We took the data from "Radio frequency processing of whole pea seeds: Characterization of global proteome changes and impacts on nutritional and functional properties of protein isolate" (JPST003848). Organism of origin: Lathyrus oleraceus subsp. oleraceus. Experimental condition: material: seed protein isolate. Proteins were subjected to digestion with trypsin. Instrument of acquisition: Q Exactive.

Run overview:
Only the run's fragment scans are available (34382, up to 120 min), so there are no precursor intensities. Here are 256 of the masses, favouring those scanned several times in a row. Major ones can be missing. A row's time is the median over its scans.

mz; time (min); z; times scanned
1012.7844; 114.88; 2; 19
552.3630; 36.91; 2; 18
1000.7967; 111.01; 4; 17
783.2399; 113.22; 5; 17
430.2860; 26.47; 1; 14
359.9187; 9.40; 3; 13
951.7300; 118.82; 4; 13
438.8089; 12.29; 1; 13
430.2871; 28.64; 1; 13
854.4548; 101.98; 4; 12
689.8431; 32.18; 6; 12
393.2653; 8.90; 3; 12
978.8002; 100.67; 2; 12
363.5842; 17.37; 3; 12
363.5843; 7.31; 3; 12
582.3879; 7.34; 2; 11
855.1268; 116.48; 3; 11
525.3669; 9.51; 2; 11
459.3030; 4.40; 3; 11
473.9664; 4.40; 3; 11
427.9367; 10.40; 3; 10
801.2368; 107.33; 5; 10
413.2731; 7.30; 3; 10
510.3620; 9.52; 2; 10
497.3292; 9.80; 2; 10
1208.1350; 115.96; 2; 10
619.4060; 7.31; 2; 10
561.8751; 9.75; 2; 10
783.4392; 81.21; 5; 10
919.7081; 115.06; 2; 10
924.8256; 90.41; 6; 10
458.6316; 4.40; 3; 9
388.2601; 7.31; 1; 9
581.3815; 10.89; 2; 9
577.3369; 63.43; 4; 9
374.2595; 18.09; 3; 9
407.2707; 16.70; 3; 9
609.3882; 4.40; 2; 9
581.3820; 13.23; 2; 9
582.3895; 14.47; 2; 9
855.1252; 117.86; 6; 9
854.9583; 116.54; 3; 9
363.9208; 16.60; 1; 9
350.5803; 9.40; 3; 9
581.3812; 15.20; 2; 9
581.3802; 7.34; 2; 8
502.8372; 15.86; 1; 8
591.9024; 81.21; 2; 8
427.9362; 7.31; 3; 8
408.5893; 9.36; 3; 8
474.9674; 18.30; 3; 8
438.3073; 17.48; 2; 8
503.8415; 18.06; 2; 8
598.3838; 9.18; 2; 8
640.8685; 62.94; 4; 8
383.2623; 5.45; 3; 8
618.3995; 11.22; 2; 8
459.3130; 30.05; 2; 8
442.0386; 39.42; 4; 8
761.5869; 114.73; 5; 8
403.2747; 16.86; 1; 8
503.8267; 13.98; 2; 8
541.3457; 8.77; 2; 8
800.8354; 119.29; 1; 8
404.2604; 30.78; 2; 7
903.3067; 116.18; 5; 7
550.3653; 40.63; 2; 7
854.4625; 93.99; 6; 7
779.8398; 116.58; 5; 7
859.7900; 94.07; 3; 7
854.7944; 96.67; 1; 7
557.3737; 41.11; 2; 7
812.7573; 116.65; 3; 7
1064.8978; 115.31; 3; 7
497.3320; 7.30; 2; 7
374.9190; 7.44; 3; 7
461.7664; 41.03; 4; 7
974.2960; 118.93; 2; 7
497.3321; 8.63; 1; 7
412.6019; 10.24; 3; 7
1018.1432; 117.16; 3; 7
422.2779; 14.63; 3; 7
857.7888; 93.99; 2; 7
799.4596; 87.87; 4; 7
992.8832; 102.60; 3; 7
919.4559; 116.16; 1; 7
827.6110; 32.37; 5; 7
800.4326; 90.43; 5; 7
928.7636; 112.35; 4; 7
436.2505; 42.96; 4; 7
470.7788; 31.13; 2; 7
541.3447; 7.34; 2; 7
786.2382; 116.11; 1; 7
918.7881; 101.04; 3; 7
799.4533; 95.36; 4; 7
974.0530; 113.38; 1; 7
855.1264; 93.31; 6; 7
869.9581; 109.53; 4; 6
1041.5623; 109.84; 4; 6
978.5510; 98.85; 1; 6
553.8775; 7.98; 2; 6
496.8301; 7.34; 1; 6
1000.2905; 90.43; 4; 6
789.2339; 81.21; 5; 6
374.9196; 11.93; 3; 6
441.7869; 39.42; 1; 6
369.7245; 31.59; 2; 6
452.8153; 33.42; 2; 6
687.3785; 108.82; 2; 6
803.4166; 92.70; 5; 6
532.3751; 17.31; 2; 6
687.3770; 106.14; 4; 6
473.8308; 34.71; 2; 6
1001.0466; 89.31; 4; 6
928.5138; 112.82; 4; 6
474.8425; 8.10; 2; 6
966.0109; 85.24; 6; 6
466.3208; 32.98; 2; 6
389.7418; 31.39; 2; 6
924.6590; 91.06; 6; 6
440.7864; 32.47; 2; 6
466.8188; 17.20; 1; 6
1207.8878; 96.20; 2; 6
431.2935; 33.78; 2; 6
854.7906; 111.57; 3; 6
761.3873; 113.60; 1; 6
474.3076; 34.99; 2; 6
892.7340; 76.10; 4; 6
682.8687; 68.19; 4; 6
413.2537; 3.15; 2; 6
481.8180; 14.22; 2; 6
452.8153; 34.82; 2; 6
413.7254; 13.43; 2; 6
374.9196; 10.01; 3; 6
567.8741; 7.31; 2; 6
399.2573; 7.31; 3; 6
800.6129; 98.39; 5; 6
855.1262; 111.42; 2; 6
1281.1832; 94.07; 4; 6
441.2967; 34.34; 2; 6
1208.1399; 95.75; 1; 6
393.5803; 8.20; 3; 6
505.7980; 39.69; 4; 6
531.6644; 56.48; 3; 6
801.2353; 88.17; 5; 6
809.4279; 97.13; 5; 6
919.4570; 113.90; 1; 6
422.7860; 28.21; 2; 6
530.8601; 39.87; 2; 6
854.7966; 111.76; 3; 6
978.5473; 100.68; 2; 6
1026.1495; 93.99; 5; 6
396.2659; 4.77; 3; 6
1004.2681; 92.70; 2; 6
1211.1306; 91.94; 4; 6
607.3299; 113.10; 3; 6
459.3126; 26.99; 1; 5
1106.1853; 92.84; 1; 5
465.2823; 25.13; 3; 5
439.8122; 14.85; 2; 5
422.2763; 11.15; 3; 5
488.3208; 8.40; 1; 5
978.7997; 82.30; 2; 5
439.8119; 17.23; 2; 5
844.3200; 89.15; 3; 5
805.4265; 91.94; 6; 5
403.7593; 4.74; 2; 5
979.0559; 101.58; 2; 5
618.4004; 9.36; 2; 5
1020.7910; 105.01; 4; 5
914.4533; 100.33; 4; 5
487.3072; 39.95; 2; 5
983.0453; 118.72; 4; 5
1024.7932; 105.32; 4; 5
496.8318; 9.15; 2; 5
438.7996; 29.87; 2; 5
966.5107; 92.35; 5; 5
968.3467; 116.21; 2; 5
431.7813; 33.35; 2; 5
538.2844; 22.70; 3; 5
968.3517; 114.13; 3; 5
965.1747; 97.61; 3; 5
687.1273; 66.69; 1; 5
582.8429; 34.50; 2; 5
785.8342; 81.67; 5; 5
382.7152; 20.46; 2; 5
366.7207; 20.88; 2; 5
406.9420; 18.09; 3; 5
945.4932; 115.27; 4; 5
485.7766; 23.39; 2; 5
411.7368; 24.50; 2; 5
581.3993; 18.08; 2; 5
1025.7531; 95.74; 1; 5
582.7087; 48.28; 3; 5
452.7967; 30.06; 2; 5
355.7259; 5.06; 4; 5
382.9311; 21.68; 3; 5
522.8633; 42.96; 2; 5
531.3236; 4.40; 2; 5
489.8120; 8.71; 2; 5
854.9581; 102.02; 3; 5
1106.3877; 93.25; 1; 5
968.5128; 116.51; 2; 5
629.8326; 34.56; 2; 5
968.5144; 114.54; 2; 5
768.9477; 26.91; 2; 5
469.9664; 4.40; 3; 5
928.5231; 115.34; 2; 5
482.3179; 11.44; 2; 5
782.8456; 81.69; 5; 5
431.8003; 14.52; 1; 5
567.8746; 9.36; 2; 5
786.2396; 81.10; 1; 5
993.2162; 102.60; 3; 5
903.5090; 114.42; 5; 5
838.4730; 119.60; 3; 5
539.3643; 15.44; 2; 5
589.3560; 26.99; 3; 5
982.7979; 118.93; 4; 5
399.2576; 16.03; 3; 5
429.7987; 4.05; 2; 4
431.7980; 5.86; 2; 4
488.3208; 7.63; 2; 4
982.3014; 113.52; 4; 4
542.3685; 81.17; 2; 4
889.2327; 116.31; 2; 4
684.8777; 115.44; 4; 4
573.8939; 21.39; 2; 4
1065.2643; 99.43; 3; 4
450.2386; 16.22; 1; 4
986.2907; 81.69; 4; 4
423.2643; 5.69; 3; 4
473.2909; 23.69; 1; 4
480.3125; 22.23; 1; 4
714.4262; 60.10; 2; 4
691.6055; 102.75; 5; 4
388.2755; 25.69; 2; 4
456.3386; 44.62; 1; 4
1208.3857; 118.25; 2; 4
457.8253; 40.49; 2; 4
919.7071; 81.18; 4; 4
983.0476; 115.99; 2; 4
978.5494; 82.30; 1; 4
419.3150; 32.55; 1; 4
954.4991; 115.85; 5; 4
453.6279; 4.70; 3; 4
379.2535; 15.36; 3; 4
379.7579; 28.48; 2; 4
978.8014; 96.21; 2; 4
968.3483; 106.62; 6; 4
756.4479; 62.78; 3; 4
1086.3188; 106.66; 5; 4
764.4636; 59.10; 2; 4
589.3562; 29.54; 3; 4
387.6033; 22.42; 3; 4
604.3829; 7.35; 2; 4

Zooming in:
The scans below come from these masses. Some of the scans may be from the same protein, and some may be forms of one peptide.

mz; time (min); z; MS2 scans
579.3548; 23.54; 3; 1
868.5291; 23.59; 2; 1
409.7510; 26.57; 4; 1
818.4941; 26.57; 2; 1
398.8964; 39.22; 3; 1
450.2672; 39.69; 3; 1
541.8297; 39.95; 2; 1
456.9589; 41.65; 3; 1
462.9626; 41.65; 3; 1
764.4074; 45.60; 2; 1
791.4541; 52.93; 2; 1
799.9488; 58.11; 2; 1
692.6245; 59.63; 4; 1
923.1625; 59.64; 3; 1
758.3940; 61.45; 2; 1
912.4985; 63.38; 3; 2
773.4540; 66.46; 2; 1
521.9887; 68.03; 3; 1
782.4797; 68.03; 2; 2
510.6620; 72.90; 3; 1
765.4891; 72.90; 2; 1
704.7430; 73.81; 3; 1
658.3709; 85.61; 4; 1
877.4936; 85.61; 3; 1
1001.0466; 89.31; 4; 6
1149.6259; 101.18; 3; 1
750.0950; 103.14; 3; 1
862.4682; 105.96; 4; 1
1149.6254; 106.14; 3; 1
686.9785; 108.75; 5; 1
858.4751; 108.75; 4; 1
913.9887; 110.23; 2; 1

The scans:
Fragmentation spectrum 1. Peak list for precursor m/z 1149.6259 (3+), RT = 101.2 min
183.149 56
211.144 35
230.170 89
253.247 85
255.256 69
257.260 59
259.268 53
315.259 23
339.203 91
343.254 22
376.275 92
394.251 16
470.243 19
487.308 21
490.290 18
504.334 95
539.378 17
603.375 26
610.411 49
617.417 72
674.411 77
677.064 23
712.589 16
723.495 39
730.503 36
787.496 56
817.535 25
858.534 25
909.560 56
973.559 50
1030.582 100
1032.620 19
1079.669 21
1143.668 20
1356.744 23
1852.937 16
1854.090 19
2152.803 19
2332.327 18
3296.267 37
Peak labels:
ion	m/z
b8	1030.582
y2	504.334
y1	376.275
internal PIQ	339.203
cleaved tag	230.170
b4	674.411
y3	617.417
b7-CH4SO	909.560
internal PI-CO	183.149
b5	787.496
b7	973.559
b4-CH4SO	610.411
b5-CH4SO	723.495
y4	730.503
internal PI	211.144
b3	603.375
b6	858.534
y5	817.535
a1	315.259
b12-H2O	1356.744
b1	343.254
y2-NH3	487.308
b9-CH4SO	1079.669
b9	1143.668
y7	1032.620
internal PIQM	470.243
b2	490.290
b3-CH4SO	539.378
Best match: [+229.1629]-IM[+15.9949]LAIADGLGSSPIQMVLEDDSQSLLQK[+229.1629]
Confidence: 0.99
Lower-ranked matches: none found

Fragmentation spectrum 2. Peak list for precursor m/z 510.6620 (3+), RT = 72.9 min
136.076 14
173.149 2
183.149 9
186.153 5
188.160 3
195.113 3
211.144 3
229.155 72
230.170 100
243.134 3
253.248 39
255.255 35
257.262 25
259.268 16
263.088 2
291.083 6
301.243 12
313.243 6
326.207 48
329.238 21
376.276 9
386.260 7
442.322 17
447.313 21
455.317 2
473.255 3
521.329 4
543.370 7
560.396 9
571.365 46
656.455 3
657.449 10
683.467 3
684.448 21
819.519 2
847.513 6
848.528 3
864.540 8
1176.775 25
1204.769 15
Peak labels:
ion	m/z
cleaved tag	230.170
y2	229.155
y3	326.207
b3	571.365
a6	1176.775
b4	684.448
b1	329.238
b2	442.322
b6	1204.769
immonium Y	136.076
a1	301.243
a3	543.370
b5	847.513
internal YK[+229.1629]	521.329
internal PP	195.113
a4	656.455
y2-H2O	211.144
y4	683.467
internal LE	243.134
internal K[+229.1629]P	455.317
a5	819.519
Best match: [+229.1629]-VLELYK[+229.1629]PPI
Confidence: 0.99
Lower-ranked matches: none found

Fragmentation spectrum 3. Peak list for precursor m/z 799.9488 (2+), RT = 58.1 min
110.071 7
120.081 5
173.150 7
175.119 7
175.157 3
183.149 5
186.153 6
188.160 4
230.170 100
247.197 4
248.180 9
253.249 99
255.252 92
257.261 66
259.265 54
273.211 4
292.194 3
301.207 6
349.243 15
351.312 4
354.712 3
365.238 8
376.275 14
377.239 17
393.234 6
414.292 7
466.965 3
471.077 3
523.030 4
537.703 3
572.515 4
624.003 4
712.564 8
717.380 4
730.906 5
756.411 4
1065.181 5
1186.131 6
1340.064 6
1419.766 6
Peak labels: none
Best match: no peptide assigned

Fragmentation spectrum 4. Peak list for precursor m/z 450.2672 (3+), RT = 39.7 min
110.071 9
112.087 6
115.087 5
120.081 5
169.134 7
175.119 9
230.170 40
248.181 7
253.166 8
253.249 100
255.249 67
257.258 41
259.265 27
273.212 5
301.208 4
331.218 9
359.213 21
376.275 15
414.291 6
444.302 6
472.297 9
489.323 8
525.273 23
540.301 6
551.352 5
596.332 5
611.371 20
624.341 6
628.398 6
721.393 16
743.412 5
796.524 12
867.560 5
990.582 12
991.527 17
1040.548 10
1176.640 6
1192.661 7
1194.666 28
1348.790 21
Peak labels:
ion	m/z
cleaved tag	230.170
y2	525.273
b1	359.213
precursor	1348.790
b3-NH3	611.371
y4	721.393
y1	376.275
y6	990.582
a1	331.218
b2	472.297
a2	444.302
immonium R-NH3	112.087
y3	624.341
b3	628.398
Best match: [+229.1629]-EIRPVC[+45.9877]K[+229.1629]
Confidence: 0.90
Lower-ranked matches: none found

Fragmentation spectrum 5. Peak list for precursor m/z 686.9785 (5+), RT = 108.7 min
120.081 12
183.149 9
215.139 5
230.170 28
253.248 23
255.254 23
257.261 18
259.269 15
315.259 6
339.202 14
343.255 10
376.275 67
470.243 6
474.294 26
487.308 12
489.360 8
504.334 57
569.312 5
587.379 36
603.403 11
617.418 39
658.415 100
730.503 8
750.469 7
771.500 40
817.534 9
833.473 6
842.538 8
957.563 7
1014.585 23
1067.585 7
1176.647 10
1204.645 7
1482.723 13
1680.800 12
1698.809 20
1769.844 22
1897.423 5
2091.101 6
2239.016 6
Against scan 1, this peptide measures about 16.00 Da lighter. Recurring here: scan 1's b1, y1, y2, y3, y4 and y5. Moved by the same mass: that scan's b2 to 474.294, b3 to 587.379, b4 to 658.415, b5 to 771.500, b6 to 842.538.
Peak labels:
ion	m/z
b4	658.415
y1	376.275
y2	504.334
b5	771.500
y3	617.418
b3	587.379
cleaved tag	230.170
b2	474.294
b8	1014.585
internal PIQ	339.202
y2-NH3	487.308
b1	343.255
y5	817.534
y4	730.503
b6	842.538
b7	957.563
internal PIQM	470.243
a1	315.259
internal PIQMV	569.312
Best match: [+229.1629]-IMLAIADGLGSSPIQMVLEDDSQSLLQK[+229.1629]
Confidence: 0.90
Lower-ranked matches: none found
Probable second peptide in the scan: [+229.1629]-ANAFLSPHHYDSEAILFNIK[+229.1629] (4+, m/z 687.13): y2 489.360, y3 603.403, y4 750.469, b6 833.473, b8 1067.585, b9 1204.645, b11 1482.723, b13 1698.809, b14 1769.844

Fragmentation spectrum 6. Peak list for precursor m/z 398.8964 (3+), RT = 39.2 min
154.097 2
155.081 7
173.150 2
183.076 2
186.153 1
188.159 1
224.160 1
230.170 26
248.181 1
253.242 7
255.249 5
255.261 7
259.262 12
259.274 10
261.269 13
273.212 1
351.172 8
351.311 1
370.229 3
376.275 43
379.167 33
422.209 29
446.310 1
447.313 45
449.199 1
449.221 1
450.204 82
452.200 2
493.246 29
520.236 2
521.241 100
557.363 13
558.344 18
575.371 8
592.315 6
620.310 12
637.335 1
Peak labels:
ion	m/z
b3	521.241
b2	450.204
y2	447.313
y1	376.275
b1	379.167
a2	422.209
a3	493.246
cleaved tag	230.170
y3-NH3	558.344
y3-H2O	557.363
b4	620.310
y3	575.371
a1	351.172
a4	592.315
y2²⁺	224.160
Best match: [+229.1629]-C[+45.9877]AAVQAK[+229.1629]
Confidence: 0.90
Lower-ranked matches: none found

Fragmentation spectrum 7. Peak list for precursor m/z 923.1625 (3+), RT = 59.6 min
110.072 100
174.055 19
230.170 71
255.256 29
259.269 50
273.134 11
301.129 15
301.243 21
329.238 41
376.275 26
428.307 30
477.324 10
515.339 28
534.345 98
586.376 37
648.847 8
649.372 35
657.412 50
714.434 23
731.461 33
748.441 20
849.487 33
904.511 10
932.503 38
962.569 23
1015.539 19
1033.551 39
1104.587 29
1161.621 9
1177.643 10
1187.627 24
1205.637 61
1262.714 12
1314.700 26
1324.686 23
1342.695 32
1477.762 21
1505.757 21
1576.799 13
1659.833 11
Peak labels:
ion	m/z
immonium H	110.072
y3	534.345
cleaved tag	230.170
b10	1205.637
b5	657.412
b1	329.238
b8	1033.551
b7	932.503
b4	586.376
y4	649.372
y6	849.487
b11	1342.695
b2	428.307
b9	1104.587
b3	515.339
y1	376.275
a11	1314.700
b10-H2O	1187.627
b6	714.434
b11-H2O	1324.686
y7	962.569
a1	301.243
b12	1505.757
a12	1477.762
y5	748.441
b8-H2O	1015.539
internal HY	301.129
b13	1576.799
y10	1262.714
b14-H2O	1659.833
internal HY-CO	273.134
a7	904.511
y2	477.324
a10	1177.643
Best match: [+229.1629]-VVSAAGW[+31.9898]TATHYATQLTVDGTK[+229.1629]
Confidence: 0.90
Lower-ranked matches: none found

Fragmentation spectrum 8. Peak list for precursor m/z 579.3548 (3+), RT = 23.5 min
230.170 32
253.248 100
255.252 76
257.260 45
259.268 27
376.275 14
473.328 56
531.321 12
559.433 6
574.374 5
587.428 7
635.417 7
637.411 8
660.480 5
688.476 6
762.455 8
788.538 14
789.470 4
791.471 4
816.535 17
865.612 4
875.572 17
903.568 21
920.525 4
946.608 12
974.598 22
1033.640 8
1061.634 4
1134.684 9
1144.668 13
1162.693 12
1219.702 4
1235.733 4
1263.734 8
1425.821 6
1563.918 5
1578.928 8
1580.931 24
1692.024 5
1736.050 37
Peak labels:
ion	m/z
y2	473.328
precursor	1736.050
cleaved tag	230.170
b5	974.598
b4	903.568
b3	816.535
a4	875.572
y1	376.275
a3	788.538
b7-H2O	1144.668
a5	946.608
b7	1162.693
b6²⁺	531.321
a7	1134.684
a6	1033.640
b8	1263.734
y5	762.455
b1	587.428
a1	559.433
b2	688.476
a2	660.480
y3	574.374
y7	920.525
b6	1061.634
a8	1235.733
Best match: [+229.1629]-K[+229.1629]TQSASTTPK[+229.1629]
Confidence: 0.99
Lower-ranked matches: none found

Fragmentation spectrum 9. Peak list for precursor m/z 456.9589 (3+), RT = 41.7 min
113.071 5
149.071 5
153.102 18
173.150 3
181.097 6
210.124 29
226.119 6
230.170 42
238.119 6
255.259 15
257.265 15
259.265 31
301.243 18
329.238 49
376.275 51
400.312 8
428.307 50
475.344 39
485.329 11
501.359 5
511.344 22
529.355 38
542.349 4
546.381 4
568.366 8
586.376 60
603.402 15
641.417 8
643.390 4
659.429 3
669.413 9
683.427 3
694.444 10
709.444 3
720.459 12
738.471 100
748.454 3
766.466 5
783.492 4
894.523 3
Peak labels:
ion	m/z
a6	738.471
b4	586.376
y1	376.275
b2	428.307
b1	329.238
cleaved tag	230.170
y2	475.344
b3	529.355
b3-H2O	511.344
a1	301.243
internal T[-18.0106]P-CO	153.102
y3	603.402
b5	669.413
a2	400.312
a5	641.417
b4-H2O	568.366
internal T[-18.0106]P	181.097
internal GT[-18.0106]P	238.119
internal PQ	226.119
b6	766.466
a3	501.359
y5	783.492
b6-H2O	748.454
b7	894.523
y4-NH3	683.427
Best match: [+229.1629]-VVTGT[-18.0106]PQVK[+229.1629]
Confidence: 0.85
Lower-ranked matches: none found

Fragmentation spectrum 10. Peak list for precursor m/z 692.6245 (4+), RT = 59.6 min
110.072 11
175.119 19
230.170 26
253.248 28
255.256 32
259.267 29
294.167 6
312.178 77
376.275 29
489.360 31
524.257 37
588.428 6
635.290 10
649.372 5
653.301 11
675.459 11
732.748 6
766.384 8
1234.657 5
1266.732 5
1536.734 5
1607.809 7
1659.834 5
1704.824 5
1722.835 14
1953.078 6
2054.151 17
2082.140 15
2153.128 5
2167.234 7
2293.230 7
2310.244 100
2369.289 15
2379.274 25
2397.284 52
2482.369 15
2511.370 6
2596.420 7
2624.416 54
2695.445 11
Peak labels:
ion	m/z
y1	376.275
cleaved tag	230.170
immonium H	110.072
y4	649.372
b14-H2O	1659.834
Best match: [+229.1629]-VVSAAGW[+31.9898]TATHYATQLTVDGTK[+229.1629]
Confidence: 0.30
Lower-ranked matches: none found

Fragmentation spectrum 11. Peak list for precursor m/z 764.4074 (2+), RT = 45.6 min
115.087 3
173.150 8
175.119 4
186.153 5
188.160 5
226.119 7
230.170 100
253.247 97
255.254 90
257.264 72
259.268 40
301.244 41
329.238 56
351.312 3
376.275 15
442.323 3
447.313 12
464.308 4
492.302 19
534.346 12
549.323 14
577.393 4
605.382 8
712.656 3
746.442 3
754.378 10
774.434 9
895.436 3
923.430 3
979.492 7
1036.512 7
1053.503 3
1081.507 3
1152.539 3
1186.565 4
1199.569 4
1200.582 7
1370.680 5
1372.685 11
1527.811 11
Peak labels:
ion	m/z
cleaved tag	230.170
b1	329.238
a1	301.244
b2	492.302
y1	376.275
b3	549.323
y3	534.346
y2	447.313
precursor	1527.811
y5	754.378
b5	774.434
y4	605.382
y8	1036.512
y7	979.492
y9	1199.569
a2	464.308
a8	1053.503
a5	746.442
b6	923.430
a6	895.436
b8	1081.507
b9	1152.539
Best match: [+229.1629]-VYGPQC[+45.9877]ASAK[+229.1629]
Confidence: 0.90
Lower-ranked matches: none found

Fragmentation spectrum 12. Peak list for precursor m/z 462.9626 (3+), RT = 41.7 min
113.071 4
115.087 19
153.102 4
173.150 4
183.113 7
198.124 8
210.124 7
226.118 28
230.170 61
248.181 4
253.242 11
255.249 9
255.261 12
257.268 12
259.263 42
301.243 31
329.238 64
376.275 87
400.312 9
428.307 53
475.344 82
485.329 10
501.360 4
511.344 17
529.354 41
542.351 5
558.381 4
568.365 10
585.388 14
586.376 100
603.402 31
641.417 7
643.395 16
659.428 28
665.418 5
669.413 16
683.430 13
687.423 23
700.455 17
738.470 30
Against scan 9, this peptide measures about 18.01 Da heavier. Recurring here: scan 9's b1, b2, b3, b4, y1, y2 and y3. Moved by the same mass: that scan's b5 to 687.423.
Peak labels:
ion	m/z
b4	586.376
y1	376.275
y2	475.344
b1	329.238
cleaved tag	230.170
b2	428.307
b3	529.354
y3	603.402
a1	301.243
internal PQ	226.118
a5	659.428
b5	687.423
y4	700.455
b3-H2O	511.344
b5-H2O	669.413
y3-H2O	585.388
y4-NH3	683.430
b4-H2O	568.365
a2	400.312
internal PQ-CO	198.124
a4	558.381
a3	501.360
Best match: [+229.1629]-VVTGTPQVK[+229.1629]
Confidence: 0.99
Lower-ranked matches: none found

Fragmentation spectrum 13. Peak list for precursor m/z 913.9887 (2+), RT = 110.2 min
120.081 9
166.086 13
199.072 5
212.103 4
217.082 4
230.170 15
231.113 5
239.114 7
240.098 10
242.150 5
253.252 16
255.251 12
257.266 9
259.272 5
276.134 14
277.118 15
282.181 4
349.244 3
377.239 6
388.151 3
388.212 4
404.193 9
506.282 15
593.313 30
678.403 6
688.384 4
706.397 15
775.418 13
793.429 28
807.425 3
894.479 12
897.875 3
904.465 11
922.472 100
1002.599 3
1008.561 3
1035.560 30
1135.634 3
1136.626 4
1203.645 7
Peak labels:
ion	m/z
b6	922.472
b3	593.313
b7	1035.560
b5	793.429
b4	706.397
y2-NH3	277.118
cleaved tag	230.170
b2	506.282
y2-H2O	276.134
b5-H2O	775.418
y1	166.086
a6	894.479
b6-H2O	904.465
immonium F	120.081
y3-H2O	404.193
b9-H2O	1203.645
b1	377.239
a4	678.403
internal IQ	242.150
internal ES-H2O	199.072
b4-H2O	688.384
internal ES	217.082
a1	349.244
Best match: [+229.1629]-FESISEIVSAIQQF
Confidence: 0.99
Lower-ranked matches: none found

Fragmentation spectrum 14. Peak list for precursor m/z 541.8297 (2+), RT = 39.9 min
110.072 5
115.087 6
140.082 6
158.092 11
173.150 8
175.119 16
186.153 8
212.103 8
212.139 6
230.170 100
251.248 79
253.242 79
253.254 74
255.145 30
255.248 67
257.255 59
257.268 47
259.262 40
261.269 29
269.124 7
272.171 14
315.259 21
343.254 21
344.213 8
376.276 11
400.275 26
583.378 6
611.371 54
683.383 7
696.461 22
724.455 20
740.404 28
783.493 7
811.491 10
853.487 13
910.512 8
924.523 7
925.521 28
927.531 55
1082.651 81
Peak labels:
ion	m/z
cleaved tag	230.170
precursor	1082.651
b4	611.371
y2-NH3	255.145
y7	740.404
b2	400.275
a5	696.461
a1	315.259
b1	343.254
b5	724.455
y1	175.119
y2	272.171
y1-NH3	158.092
b6	811.491
y6	683.383
a6	783.493
internal GPN	269.124
a4	583.378
Best match: [+229.1629]-LGPNLSPR
Confidence: 0.99
Lower-ranked matches: none found

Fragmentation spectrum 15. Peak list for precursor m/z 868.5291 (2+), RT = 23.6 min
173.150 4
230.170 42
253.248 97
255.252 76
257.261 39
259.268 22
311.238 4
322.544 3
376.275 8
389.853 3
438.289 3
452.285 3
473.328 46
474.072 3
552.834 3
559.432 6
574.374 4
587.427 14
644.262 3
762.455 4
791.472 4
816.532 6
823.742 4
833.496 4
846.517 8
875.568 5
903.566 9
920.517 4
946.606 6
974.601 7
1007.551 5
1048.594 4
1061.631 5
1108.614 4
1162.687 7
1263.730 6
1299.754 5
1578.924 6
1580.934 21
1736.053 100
The same neutral mass as scan 8, in a different charge state and at about the same time. The peaks in common include scan 8's b6, b7, b8, y1, y2, y3, y5 and y7.
Peak labels:
ion	m/z
precursor	1736.053
y2	473.328
cleaved tag	230.170
b1	587.427
b4	903.566
y1	376.275
b7	1162.687
b5	974.601
b8	1263.730
b3	816.532
a5	946.606
a1	559.432
a4	875.568
b6	1061.631
y3	574.374
y5	762.455
y6	833.496
y7	920.517
Best match: [+229.1629]-K[+229.1629]TQSASTTPK[+229.1629]
Confidence: 0.99
Lower-ranked matches: none found

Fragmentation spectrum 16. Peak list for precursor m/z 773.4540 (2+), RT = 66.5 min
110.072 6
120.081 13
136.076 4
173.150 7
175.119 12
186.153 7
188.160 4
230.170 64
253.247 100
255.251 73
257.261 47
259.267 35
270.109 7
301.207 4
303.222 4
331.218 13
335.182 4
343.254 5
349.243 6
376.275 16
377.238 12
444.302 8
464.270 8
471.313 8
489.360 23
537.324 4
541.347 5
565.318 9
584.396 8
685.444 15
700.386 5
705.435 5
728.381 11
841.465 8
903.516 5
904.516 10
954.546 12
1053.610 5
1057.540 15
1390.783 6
Peak labels:
ion	m/z
cleaved tag	230.170
y2	489.360
y1	376.275
b7	1057.540
immonium F	120.081
b1	377.238
b4	728.381
b3	565.318
b5	841.465
b2	464.270
a1	349.243
a4	700.386
y4	705.435
a3	537.324
immonium Y	136.076
Best match: [+229.1629]-FSTYLTDLK[+229.1629]
Confidence: 0.99
Lower-ranked matches: none found

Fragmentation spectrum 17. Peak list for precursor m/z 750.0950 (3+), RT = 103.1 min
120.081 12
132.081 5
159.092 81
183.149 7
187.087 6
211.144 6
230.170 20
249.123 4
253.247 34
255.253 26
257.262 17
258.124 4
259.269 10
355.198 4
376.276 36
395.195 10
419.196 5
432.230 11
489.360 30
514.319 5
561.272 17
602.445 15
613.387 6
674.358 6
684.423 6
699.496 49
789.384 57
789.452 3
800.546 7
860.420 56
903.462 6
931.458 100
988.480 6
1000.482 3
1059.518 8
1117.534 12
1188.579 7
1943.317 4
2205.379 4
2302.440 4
Peak labels:
ion	m/z
b7	931.458
immonium W	159.092
b5	789.384
b6	860.420
y4	699.496
y1	376.276
y2	489.360
cleaved tag	230.170
b3	561.272
y3	602.445
immonium F	120.081
b8	1117.534
b2	432.230
internal PL-CO	183.149
y5	800.546
b9	1188.579
a7	903.462
b4	674.358
internal PL	211.144
internal FT	249.123
internal AW	258.124
Best match: [+229.1629]-SDELDAAWALFTPLLK[+229.1629]
Confidence: 0.99
Lower-ranked matches: none found

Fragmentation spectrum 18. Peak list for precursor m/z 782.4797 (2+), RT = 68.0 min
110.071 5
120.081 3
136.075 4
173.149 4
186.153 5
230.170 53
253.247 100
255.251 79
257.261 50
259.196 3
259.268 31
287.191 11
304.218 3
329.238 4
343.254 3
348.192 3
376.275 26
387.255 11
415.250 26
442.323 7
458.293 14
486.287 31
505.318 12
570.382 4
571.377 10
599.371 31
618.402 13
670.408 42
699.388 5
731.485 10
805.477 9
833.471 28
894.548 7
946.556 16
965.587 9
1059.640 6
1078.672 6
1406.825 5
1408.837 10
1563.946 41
Peak labels:
ion	m/z
cleaved tag	230.170
b5	670.408
precursor	1563.946
b4	599.371
b3	486.287
b6	833.471
b2	415.250
y1	376.275
b7	946.556
a3	458.293
y3	618.402
y2	505.318
a2	387.255
b1	287.191
a4	571.377
y4	731.485
a6	805.477
y6	965.587
y5	894.548
y7	1078.672
b8	1059.640
immonium Y	136.075
a1	259.196
internal LAY	348.192
Best match: [+229.1629]-GQALAYLLEK[+229.1629]
Confidence: 0.99
Lower-ranked matches: none found

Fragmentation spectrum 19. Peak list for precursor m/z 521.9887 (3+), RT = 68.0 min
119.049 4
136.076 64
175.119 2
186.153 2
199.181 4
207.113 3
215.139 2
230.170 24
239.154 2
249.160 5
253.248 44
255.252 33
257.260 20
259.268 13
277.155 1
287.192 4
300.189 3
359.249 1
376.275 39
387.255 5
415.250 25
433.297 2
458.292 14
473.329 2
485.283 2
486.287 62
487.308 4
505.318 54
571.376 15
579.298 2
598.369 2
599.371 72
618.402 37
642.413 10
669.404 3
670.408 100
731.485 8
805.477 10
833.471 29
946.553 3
The same neutral mass as scan 18, at another charge and at about the same time. Shared peaks include that scan's b4, b5, b6, b7, y1, y2, y3 and y4.
Peak labels:
ion	m/z
b5	670.408
b4	599.371
immonium Y	136.076
b3	486.287
y2	505.318
y1	376.275
y3	618.402
b6	833.471
b2	415.250
cleaved tag	230.170
a4	571.376
a3	458.292
a6	805.477
a5	642.413
y4	731.485
a2	387.255
internal YL-CO	249.160
y2-H2O	487.308
b1	287.192
b7	946.553
y1-NH3	359.249
internal YL	277.155
Best match: [+229.1629]-GQALAYLLEK[+229.1629]
Confidence: 0.99
Lower-ranked matches: none found

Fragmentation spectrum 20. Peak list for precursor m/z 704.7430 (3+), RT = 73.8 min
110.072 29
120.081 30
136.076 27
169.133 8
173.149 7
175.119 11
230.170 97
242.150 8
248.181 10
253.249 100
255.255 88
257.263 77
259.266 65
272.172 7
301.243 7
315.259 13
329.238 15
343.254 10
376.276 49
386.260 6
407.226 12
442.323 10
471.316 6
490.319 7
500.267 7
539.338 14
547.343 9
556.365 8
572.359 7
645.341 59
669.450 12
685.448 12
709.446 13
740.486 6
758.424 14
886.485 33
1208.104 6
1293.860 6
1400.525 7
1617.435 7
Peak labels:
ion	m/z
cleaved tag	230.170
b4	645.341
y1	376.276
b6	886.485
immonium Y	136.076
b1	329.238
y2	539.338
b5	758.424
y4	709.446
a1	301.243
Best match: [+229.1629]-VSNDIQLQLYGLYK[+229.1629]
Confidence: 0.99
Lower-ranked matches: none found

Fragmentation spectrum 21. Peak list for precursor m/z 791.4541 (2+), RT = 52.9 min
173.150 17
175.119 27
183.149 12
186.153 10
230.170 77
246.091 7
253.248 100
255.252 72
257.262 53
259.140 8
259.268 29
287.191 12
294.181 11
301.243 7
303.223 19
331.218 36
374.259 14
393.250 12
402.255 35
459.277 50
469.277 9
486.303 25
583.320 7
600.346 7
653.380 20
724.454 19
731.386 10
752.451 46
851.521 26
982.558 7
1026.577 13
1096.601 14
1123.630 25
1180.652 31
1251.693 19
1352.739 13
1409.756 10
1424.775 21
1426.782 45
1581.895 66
Peak labels:
ion	m/z
cleaved tag	230.170
precursor	1581.895
b3	459.277
b6	752.451
b1	331.218
b2	402.255
y11	1180.652
y1	175.119
b7	851.521
y10	1123.630
y4	486.303
b5	653.380
a1	303.223
a6	724.454
y12	1251.693
a2	374.259
b9	1096.601
y9	1026.577
internal PPVV	393.250
internal PPV	294.181
y6	731.386
y4-NH3	469.277
y2-NH3	259.140
y5-NH3	583.320
b8	982.558
y5	600.346
internal MN	246.091
Best match: [+229.1629]-TAGPPVVMNPITR
Confidence: 0.99
Lower-ranked matches: none found

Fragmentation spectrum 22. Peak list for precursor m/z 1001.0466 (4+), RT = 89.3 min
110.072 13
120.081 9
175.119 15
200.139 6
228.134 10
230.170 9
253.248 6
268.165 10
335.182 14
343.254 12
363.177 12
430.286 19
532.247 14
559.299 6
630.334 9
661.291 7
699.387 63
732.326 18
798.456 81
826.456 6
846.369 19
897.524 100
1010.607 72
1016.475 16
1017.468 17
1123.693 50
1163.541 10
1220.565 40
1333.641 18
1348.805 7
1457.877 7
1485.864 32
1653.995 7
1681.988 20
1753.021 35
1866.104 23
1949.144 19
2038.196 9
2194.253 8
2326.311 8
Peak labels: none
Best match: no reliable match
Seems to contain ions of: [+229.1629]-LSPGDVVIIPAGHPVAITASSNLNLLGFGINAENNER (4+, m/z 1000.55): y1 175.119, b2 430.286, y4 532.247, y5 661.291, b5 699.387, y6 732.326, b6 798.456, y7 846.369, b7 897.524, b8 1010.607, y9 1016.475, b9 1123.693, y10 1163.541, y11 1220.565, y12 1333.641, b12 1348.805, b13 1485.864, b15 1681.988, b16 1753.021, b17 1866.104, b19 2038.196, b22 2326.311

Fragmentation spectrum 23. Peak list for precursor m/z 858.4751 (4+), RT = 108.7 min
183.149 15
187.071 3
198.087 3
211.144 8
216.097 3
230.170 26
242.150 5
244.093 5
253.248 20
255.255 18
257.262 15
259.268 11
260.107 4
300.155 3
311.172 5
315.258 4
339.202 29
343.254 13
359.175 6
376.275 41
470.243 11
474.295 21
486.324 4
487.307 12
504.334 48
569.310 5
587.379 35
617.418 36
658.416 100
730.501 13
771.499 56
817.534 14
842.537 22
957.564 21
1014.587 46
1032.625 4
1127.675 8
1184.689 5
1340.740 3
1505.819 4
The same neutral mass as scan 5, at another charge and at about the same time. The peaks in common include that scan's b6, b7, b8, y1, y2, y3, y4 and y5.
Peak labels:
ion	m/z
b4	658.416
b5	771.499
y2	504.334
b8	1014.587
y1	376.275
y3	617.418
b3	587.379
internal PIQ	339.202
cleaved tag	230.170
b6	842.537
b2	474.295
b7	957.564
internal PI-CO	183.149
y5	817.534
y4	730.501
b1	343.254
y2-NH3	487.307
internal PIQM	470.243
b9	1127.675
internal PI	211.144
internal QMV	359.175
b10	1184.689
internal ADG	244.093
internal PIQMV	569.310
internal IQ	242.150
a1	315.258
y7	1032.625
y2-H2O	486.324
internal QM	260.107
internal IAD	300.155
internal SQ	216.097
b12-H2O	1340.740
internal SQ-H2O	198.087
internal AD	187.071
Best match: [+229.1629]-IMLAIADGLGSSPIQMVLEDDSQSLLQK[+229.1629]
Confidence: 0.99
Lower-ranked matches: none found

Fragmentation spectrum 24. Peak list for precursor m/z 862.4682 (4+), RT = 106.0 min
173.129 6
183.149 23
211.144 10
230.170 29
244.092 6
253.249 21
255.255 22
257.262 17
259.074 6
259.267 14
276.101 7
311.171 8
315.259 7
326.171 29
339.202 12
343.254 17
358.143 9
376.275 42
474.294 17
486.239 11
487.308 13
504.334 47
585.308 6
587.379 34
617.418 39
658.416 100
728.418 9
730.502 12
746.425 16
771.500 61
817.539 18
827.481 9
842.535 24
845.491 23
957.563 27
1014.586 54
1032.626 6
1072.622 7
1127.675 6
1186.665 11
Same neutral mass as scan 1, at another charge, but 5 min later. A modification may sit on another residue here, which would move the fragments between the two sites. The peaks in common include scan 1's b1, y1, y2, y3, y4, y5 and y7.
Peak labels:
ion	m/z
b4	658.416
b5	771.500
b8	1014.586
y2	504.334
y1	376.275
y3	617.418
b3	587.379
cleaved tag	230.170
b7	957.563
b6	842.535
internal PI-CO	183.149
y5	817.539
b2	474.294
b1	343.254
y2-NH3	487.308
internal PIQ	339.202
y4	730.502
internal PIQM[+15.9949]	486.239
internal PI	211.144
internal QM[+15.9949]	276.101
a1	315.259
b9	1127.675
y7	1032.626
internal PIQM[+15.9949]V	585.308
internal ADG	244.092
Best match: [+229.1629]-IMLAIADGLGSSPIQM[+15.9949]VLEDDSQSLLQK[+229.1629]
Confidence: 0.99
Lower-ranked matches: none found

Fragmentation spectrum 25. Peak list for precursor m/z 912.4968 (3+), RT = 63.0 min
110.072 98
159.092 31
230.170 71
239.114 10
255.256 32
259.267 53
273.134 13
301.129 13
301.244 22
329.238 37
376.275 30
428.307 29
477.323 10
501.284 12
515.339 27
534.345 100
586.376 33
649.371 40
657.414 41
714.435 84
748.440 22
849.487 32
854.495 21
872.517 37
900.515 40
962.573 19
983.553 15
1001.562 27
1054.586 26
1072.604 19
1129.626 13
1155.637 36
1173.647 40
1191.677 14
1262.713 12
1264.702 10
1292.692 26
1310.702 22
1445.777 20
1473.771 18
Against scan 7, this peptide measures about 32.00 Da lighter. The peaks in common include that scan's y1, y2, y3, y4, y5, y6, y7 and y10. Moved by the same mass: that scan's b7 to 900.515, b8 to 1001.562, b9 to 1072.604, b10 to 1173.647, b11 to 1310.702.
Peak labels:
ion	m/z
y3	534.345
immonium H	110.072
b6	714.435
cleaved tag	230.170
b5	657.414
b10	1173.647
b7	900.515
y4	649.371
a7	872.517
b1	329.238
b10-H2O	1155.637
b4	586.376
y6	849.487
immonium W	159.092
y1	376.275
b2	428.307
b8	1001.562
b3	515.339
b11-H2O	1292.692
b9-H2O	1054.586
a1	301.244
b11	1310.702
y5	748.440
a12	1445.777
b9	1072.604
y7	962.573
b12	1473.771
b8-H2O	983.553
y9	1191.677
internal HY-CO	273.134
internal HY	301.129
y10	1262.713
internal TH	239.114
y2	477.323
Best match: [+229.1629]-VVSAAGWTATHYATQLTVDGTK[+229.1629]
Confidence: 0.99
Lower-ranked matches: none found

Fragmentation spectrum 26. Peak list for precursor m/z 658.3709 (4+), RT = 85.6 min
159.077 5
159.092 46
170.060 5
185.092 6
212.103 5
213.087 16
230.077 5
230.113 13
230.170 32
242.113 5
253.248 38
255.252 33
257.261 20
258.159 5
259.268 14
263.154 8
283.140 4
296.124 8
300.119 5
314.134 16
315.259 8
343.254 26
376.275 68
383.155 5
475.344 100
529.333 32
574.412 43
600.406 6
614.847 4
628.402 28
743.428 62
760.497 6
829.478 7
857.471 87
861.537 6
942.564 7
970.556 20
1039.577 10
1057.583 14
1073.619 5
Peak labels:
ion	m/z
y2	475.344
b5	857.471
y1	376.275
b4	743.428
immonium W	159.092
y3	574.412
b2	529.333
cleaved tag	230.170
b3	628.402
b1	343.254
b6	970.556
internal PDT	314.134
internal PD	213.087
b7	1057.583
internal TQ	230.113
b7-H2O	1039.577
a1	315.259
internal PDT-H2O	296.124
a5	829.478
a6	942.564
a3	600.406
internal SP	185.092
y5	861.537
y4	760.497
internal DN	230.077
internal SA	159.077
internal TQ-H2O	212.103
internal SPD	300.119
y7	1073.619
Best match: [+229.1629]-IWVDNISATQISPDTWVVK[+229.1629]
Confidence: 0.99
Lower-ranked matches: none found

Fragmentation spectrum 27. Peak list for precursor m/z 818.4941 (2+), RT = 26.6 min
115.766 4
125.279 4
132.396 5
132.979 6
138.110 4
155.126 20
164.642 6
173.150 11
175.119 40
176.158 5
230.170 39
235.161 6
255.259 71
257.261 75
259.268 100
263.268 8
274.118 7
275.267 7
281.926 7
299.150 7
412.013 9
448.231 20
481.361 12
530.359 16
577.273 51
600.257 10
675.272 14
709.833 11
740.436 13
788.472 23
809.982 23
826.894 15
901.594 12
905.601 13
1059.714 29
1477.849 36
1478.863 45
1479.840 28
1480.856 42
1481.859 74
Peak labels:
ion	m/z
y4	577.273
y1	175.119
cleaved tag	230.170
b3	1059.714
precursor-NH3²⁺	809.982
y3	448.231
y5-NH3	675.272
Best match: [+229.1629]-K[+229.1629]K[+229.1629]DESWR
Confidence: 0.85
Lower-ranked matches: none found

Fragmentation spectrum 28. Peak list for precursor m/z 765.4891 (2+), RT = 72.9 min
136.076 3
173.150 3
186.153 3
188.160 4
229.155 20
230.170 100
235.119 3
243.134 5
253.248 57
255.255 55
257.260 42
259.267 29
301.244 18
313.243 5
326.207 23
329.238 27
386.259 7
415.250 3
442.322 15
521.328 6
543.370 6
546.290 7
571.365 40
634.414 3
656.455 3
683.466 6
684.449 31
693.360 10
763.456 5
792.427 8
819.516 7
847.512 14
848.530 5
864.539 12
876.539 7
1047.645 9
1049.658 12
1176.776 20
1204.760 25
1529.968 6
Same neutral mass as scan 2, in a different charge state and at about the same time. Recurring here: scan 2's b2, b3, b4, b5, b6, y2, y3 and y4.
Peak labels:
ion	m/z
cleaved tag	230.170
b3	571.365
b4	684.449
b1	329.238
b6	1204.760
y3	326.207
y2	229.155
a6	1176.776
a1	301.244
b2	442.322
b5	847.512
a5	819.516
a3	543.370
precursor	1529.968
y4	683.466
internal ELYK[+229.1629]	763.456
y5-NH3²⁺	415.250
internal LYK[+229.1629]	634.414
immonium Y	136.076
a4	656.455
Best match: [+229.1629]-VLELYK[+229.1629]PPI
Confidence: 0.99
Lower-ranked matches: none found

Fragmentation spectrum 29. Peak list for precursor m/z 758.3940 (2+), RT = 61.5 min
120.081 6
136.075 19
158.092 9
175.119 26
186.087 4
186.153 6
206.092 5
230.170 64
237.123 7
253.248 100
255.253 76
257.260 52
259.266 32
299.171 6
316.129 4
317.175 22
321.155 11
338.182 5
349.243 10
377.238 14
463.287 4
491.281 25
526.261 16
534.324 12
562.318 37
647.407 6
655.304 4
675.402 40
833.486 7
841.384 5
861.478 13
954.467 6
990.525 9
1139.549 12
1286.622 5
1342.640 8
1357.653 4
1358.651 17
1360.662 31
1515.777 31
Peak labels:
ion	m/z
cleaved tag	230.170
b4	675.402
b3	562.318
precursor	1515.777
y1	175.119
b2	491.281
immonium Y	136.075
y4	526.261
b1	377.238
b5	861.478
a3	534.324
y9	1139.549
y2-NH3	321.155
a1	349.243
y1-NH3	158.092
b6	990.525
a5	833.486
a4	647.407
internal NAL	299.171
immonium F	120.081
y7	954.467
y2	338.182
y6	841.384
y5	655.304
a2	463.287
Best match: [+229.1629]-FNALWESTYR
Confidence: 0.99
Lower-ranked matches: none found

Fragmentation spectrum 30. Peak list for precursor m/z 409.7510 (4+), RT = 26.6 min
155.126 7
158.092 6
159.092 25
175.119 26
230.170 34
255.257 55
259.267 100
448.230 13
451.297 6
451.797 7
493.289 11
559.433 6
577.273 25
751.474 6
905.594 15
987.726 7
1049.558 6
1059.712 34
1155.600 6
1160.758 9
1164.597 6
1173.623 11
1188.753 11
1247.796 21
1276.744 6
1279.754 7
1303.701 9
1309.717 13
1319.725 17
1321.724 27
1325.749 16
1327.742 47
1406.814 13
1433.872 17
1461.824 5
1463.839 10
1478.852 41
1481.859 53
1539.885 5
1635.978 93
Same neutral mass as scan 27, in a different charge state and at about the same time. The peaks in common include that scan's b3, y1, y3 and y4.
Peak labels:
ion	m/z
precursor	1635.978
cleaved tag	230.170
b3	1059.712
y1	175.119
immonium W	159.092
y4	577.273
y3	448.230
b4	1188.753
a4	1160.758
y1-NH3	158.092
a1	559.433
y6	1049.558
Best match: [+229.1629]-K[+229.1629]K[+229.1629]DESWR
Confidence: 0.99
Lower-ranked matches: none found

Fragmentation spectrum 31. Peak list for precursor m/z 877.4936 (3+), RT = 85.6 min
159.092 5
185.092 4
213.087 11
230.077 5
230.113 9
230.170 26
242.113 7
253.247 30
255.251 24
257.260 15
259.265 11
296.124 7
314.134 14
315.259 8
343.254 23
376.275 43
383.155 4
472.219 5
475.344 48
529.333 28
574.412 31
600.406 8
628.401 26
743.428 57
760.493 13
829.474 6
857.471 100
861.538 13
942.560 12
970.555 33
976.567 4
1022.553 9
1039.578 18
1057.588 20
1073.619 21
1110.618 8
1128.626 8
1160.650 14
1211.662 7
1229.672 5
Same neutral mass as scan 26, in a different charge state and at about the same time. Recurring here: scan 26's b6, b7, y1, y2, y3, y4, y5 and y7.
Peak labels:
ion	m/z
b5	857.471
b4	743.428
y2	475.344
y1	376.275
b6	970.555
y3	574.412
b2	529.333
b3	628.401
cleaved tag	230.170
b1	343.254
y7	1073.619
b7	1057.588
b7-H2O	1039.578
internal PDT	314.134
y8	1160.650
y4	760.493
y5	861.538
a6	942.560
internal PD	213.087
internal TQ	230.113
a1	315.259
a3	600.406
b8	1128.626
b8-H2O	1110.618
b9-H2O	1211.662
internal PDT-H2O	296.124
a5	829.474
immonium W	159.092
b9	1229.672
internal DN	230.077
y6	976.567
internal SP	185.092
Best match: [+229.1629]-IWVDNISATQISPDTWVVK[+229.1629]
Confidence: 0.99
Lower-ranked matches: none found

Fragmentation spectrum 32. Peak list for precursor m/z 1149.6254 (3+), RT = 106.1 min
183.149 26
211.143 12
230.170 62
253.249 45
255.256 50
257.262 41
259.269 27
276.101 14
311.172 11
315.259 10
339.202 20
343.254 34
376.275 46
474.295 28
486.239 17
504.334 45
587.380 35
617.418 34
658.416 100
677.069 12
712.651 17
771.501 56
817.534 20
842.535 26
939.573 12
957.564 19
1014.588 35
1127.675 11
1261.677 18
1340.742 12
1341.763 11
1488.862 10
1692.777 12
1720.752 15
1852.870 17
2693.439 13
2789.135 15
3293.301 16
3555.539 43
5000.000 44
Same precursor as scan 1, but 5 min later. A modification may sit on another residue here, which would move the fragments between the two sites. The peaks in common include that scan's b1, y1, y2, y3 and y5.
Peak labels:
ion	m/z
b4	658.416
cleaved tag	230.170
b5	771.501
y1	376.275
y2	504.334
b8	1014.588
b3	587.380
y3	617.418
b1	343.254
b2	474.295
internal PI-CO	183.149
b6	842.535
internal PIQ	339.202
y5	817.534
b7	957.564
internal PIQM[+15.9949]	486.239
internal QM[+15.9949]	276.101
b12-H2O	1340.742
internal PI	211.143
b9	1127.675
a1	315.259
Best match: [+229.1629]-IMLAIADGLGSSPIQM[+15.9949]VLEDDSQSLLQK[+229.1629]
Confidence: 0.90
Lower-ranked matches: none found

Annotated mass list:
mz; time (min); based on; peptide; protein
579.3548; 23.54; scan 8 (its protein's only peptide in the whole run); [+229.1629]-K[+229.1629]TQSASTTPK[+229.1629]; Histone H2A (A0A9D4X0V2) (rests on one peptide)
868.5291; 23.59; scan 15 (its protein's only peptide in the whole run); [+229.1629]-K[+229.1629]TQSASTTPK[+229.1629]; Histone H2A (A0A9D4X0V2) (rests on one peptide)
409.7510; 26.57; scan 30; [+229.1629]-K[+229.1629]K[+229.1629]DESWR; Seed biotin-containing protein SBP65 (A0A9D4X1H4)
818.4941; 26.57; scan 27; [+229.1629]-K[+229.1629]K[+229.1629]DESWR; Seed biotin-containing protein SBP65 (A0A9D4X1H4)
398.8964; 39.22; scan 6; [+229.1629]-C[+45.9877]AAVQAK[+229.1629]; Seed biotin-containing protein SBP65 (A0A9D4X1H4)
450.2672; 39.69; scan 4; [+229.1629]-EIRPVC[+45.9877]K[+229.1629]; RNA helicase (A0A9D5ACY9)
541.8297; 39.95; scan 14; [+229.1629]-LGPNLSPR; Sucrose-phosphatase (A0A9D4W606)
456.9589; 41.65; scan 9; [+229.1629]-VVTGT[-18.0106]PQVK[+229.1629]; Seed biotin-containing protein SBP65 (A0A9D4X1H4)
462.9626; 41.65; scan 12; [+229.1629]-VVTGTPQVK[+229.1629]; Seed biotin-containing protein SBP65 (A0A9D4X1H4)
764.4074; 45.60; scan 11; [+229.1629]-VYGPQC[+45.9877]ASAK[+229.1629]; glutathione transferase (A0A9D4Y5S3)
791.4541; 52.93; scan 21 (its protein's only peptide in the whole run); [+229.1629]-TAGPPVVMNPITR; Uncharacterized protein (A0A9D5B1X2) (rests on one peptide)
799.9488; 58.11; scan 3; no label; -
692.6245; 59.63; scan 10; [+229.1629]-VVSAAGW[+31.9898]TATHYATQLTVDGTK[+229.1629] (only a guess); Seed biotin-containing protein SBP65 (A0A9D4X1H4), if the peptide is right
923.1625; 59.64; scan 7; [+229.1629]-VVSAAGW[+31.9898]TATHYATQLTVDGTK[+229.1629]; Seed biotin-containing protein SBP65 (A0A9D4X1H4)
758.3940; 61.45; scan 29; [+229.1629]-FNALWESTYR; Sucrose-phosphatase (A0A9D4W606)
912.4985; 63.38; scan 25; [+229.1629]-VVSAAGWTATHYATQLTVDGTK[+229.1629]; Seed biotin-containing protein SBP65 (A0A9D4X1H4)
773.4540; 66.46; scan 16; [+229.1629]-FSTYLTDLK[+229.1629]; RNA helicase (A0A9D5ACY9)
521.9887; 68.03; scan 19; [+229.1629]-GQALAYLLEK[+229.1629]; Sucrose-phosphatase (A0A9D4W606)
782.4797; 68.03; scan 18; [+229.1629]-GQALAYLLEK[+229.1629]; Sucrose-phosphatase (A0A9D4W606)
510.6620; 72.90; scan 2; [+229.1629]-VLELYK[+229.1629]PPI; glutathione transferase (A0A9D4Y5S3)
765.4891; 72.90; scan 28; [+229.1629]-VLELYK[+229.1629]PPI; glutathione transferase (A0A9D4Y5S3)
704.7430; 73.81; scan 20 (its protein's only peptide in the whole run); [+229.1629]-VSNDIQLQLYGLYK[+229.1629]; Acyl-CoA-binding domain-containing protein 1 (A0A9D4WQ21) (rests on one peptide)
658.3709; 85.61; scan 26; [+229.1629]-IWVDNISATQISPDTWVVK[+229.1629]; Sucrose-phosphatase (A0A9D4W606)
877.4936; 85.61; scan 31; [+229.1629]-IWVDNISATQISPDTWVVK[+229.1629]; Sucrose-phosphatase (A0A9D4W606)
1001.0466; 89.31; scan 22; no label; -
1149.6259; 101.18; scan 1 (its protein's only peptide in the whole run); [+229.1629]-IM[+15.9949]LAIADGLGSSPIQMVLEDDSQSLLQK[+229.1629]; EF-hand domain-containing protein (A0A9D4XIE0) (rests on one peptide)
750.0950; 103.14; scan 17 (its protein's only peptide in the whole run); [+229.1629]-SDELDAAWALFTPLLK[+229.1629]; Glucose-6-phosphate 1-dehydrogenase (A0A9D4XM07) (rests on one peptide)
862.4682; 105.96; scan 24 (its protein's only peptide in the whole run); [+229.1629]-IMLAIADGLGSSPIQM[+15.9949]VLEDDSQSLLQK[+229.1629]; EF-hand domain-containing protein (A0A9D4XIE0) (rests on one peptide)
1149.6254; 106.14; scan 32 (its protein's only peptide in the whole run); [+229.1629]-IMLAIADGLGSSPIQM[+15.9949]VLEDDSQSLLQK[+229.1629]; EF-hand domain-containing protein (A0A9D4XIE0) (rests on one peptide)
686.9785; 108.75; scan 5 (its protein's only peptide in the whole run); [+229.1629]-IMLAIADGLGSSPIQMVLEDDSQSLLQK[+229.1629]; EF-hand domain-containing protein (A0A9D4XIE0) (rests on one peptide)
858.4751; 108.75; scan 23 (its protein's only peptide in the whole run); [+229.1629]-IMLAIADGLGSSPIQMVLEDDSQSLLQK[+229.1629]; EF-hand domain-containing protein (A0A9D4XIE0) (rests on one peptide)
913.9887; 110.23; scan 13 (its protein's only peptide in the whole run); [+229.1629]-FESISEIVSAIQQF; S-methyl-5-thioribose kinase (A0A9D5AAC2) (rests on one peptide)

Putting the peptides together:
- Scans 2, 11 and 28: 2 peptides of glutathione transferase (KIW84_020470, A0A9D4Y5S3). These scans cover residues 5-14 and 208-216 of its 216 residues.
- Scans 4 and 16: 2 peptides of RNA helicase (KIW84_051027, A0A9D5ACY9). These scans cover residues 137-145 and 235-241 of its 427 residues.
- Scans 6, 7, 9, 12, 25, 27 and 30: 4 peptides of Seed biotin-containing protein SBP65 (KIW84_057599, A0A9D4X1H4). These scans cover residues 124-132, 366-372, 389-410 and 456-462 of its 584 residues. Scan 10 may belong here too.
- Scans 14, 18, 19, 26, 29 and 31: 4 peptides of Sucrose-phosphatase (KIW84_062492, A0A9D4W606). These scans cover residues 34-43, 177-186, 261-268 and 354-372 of its 419 residues.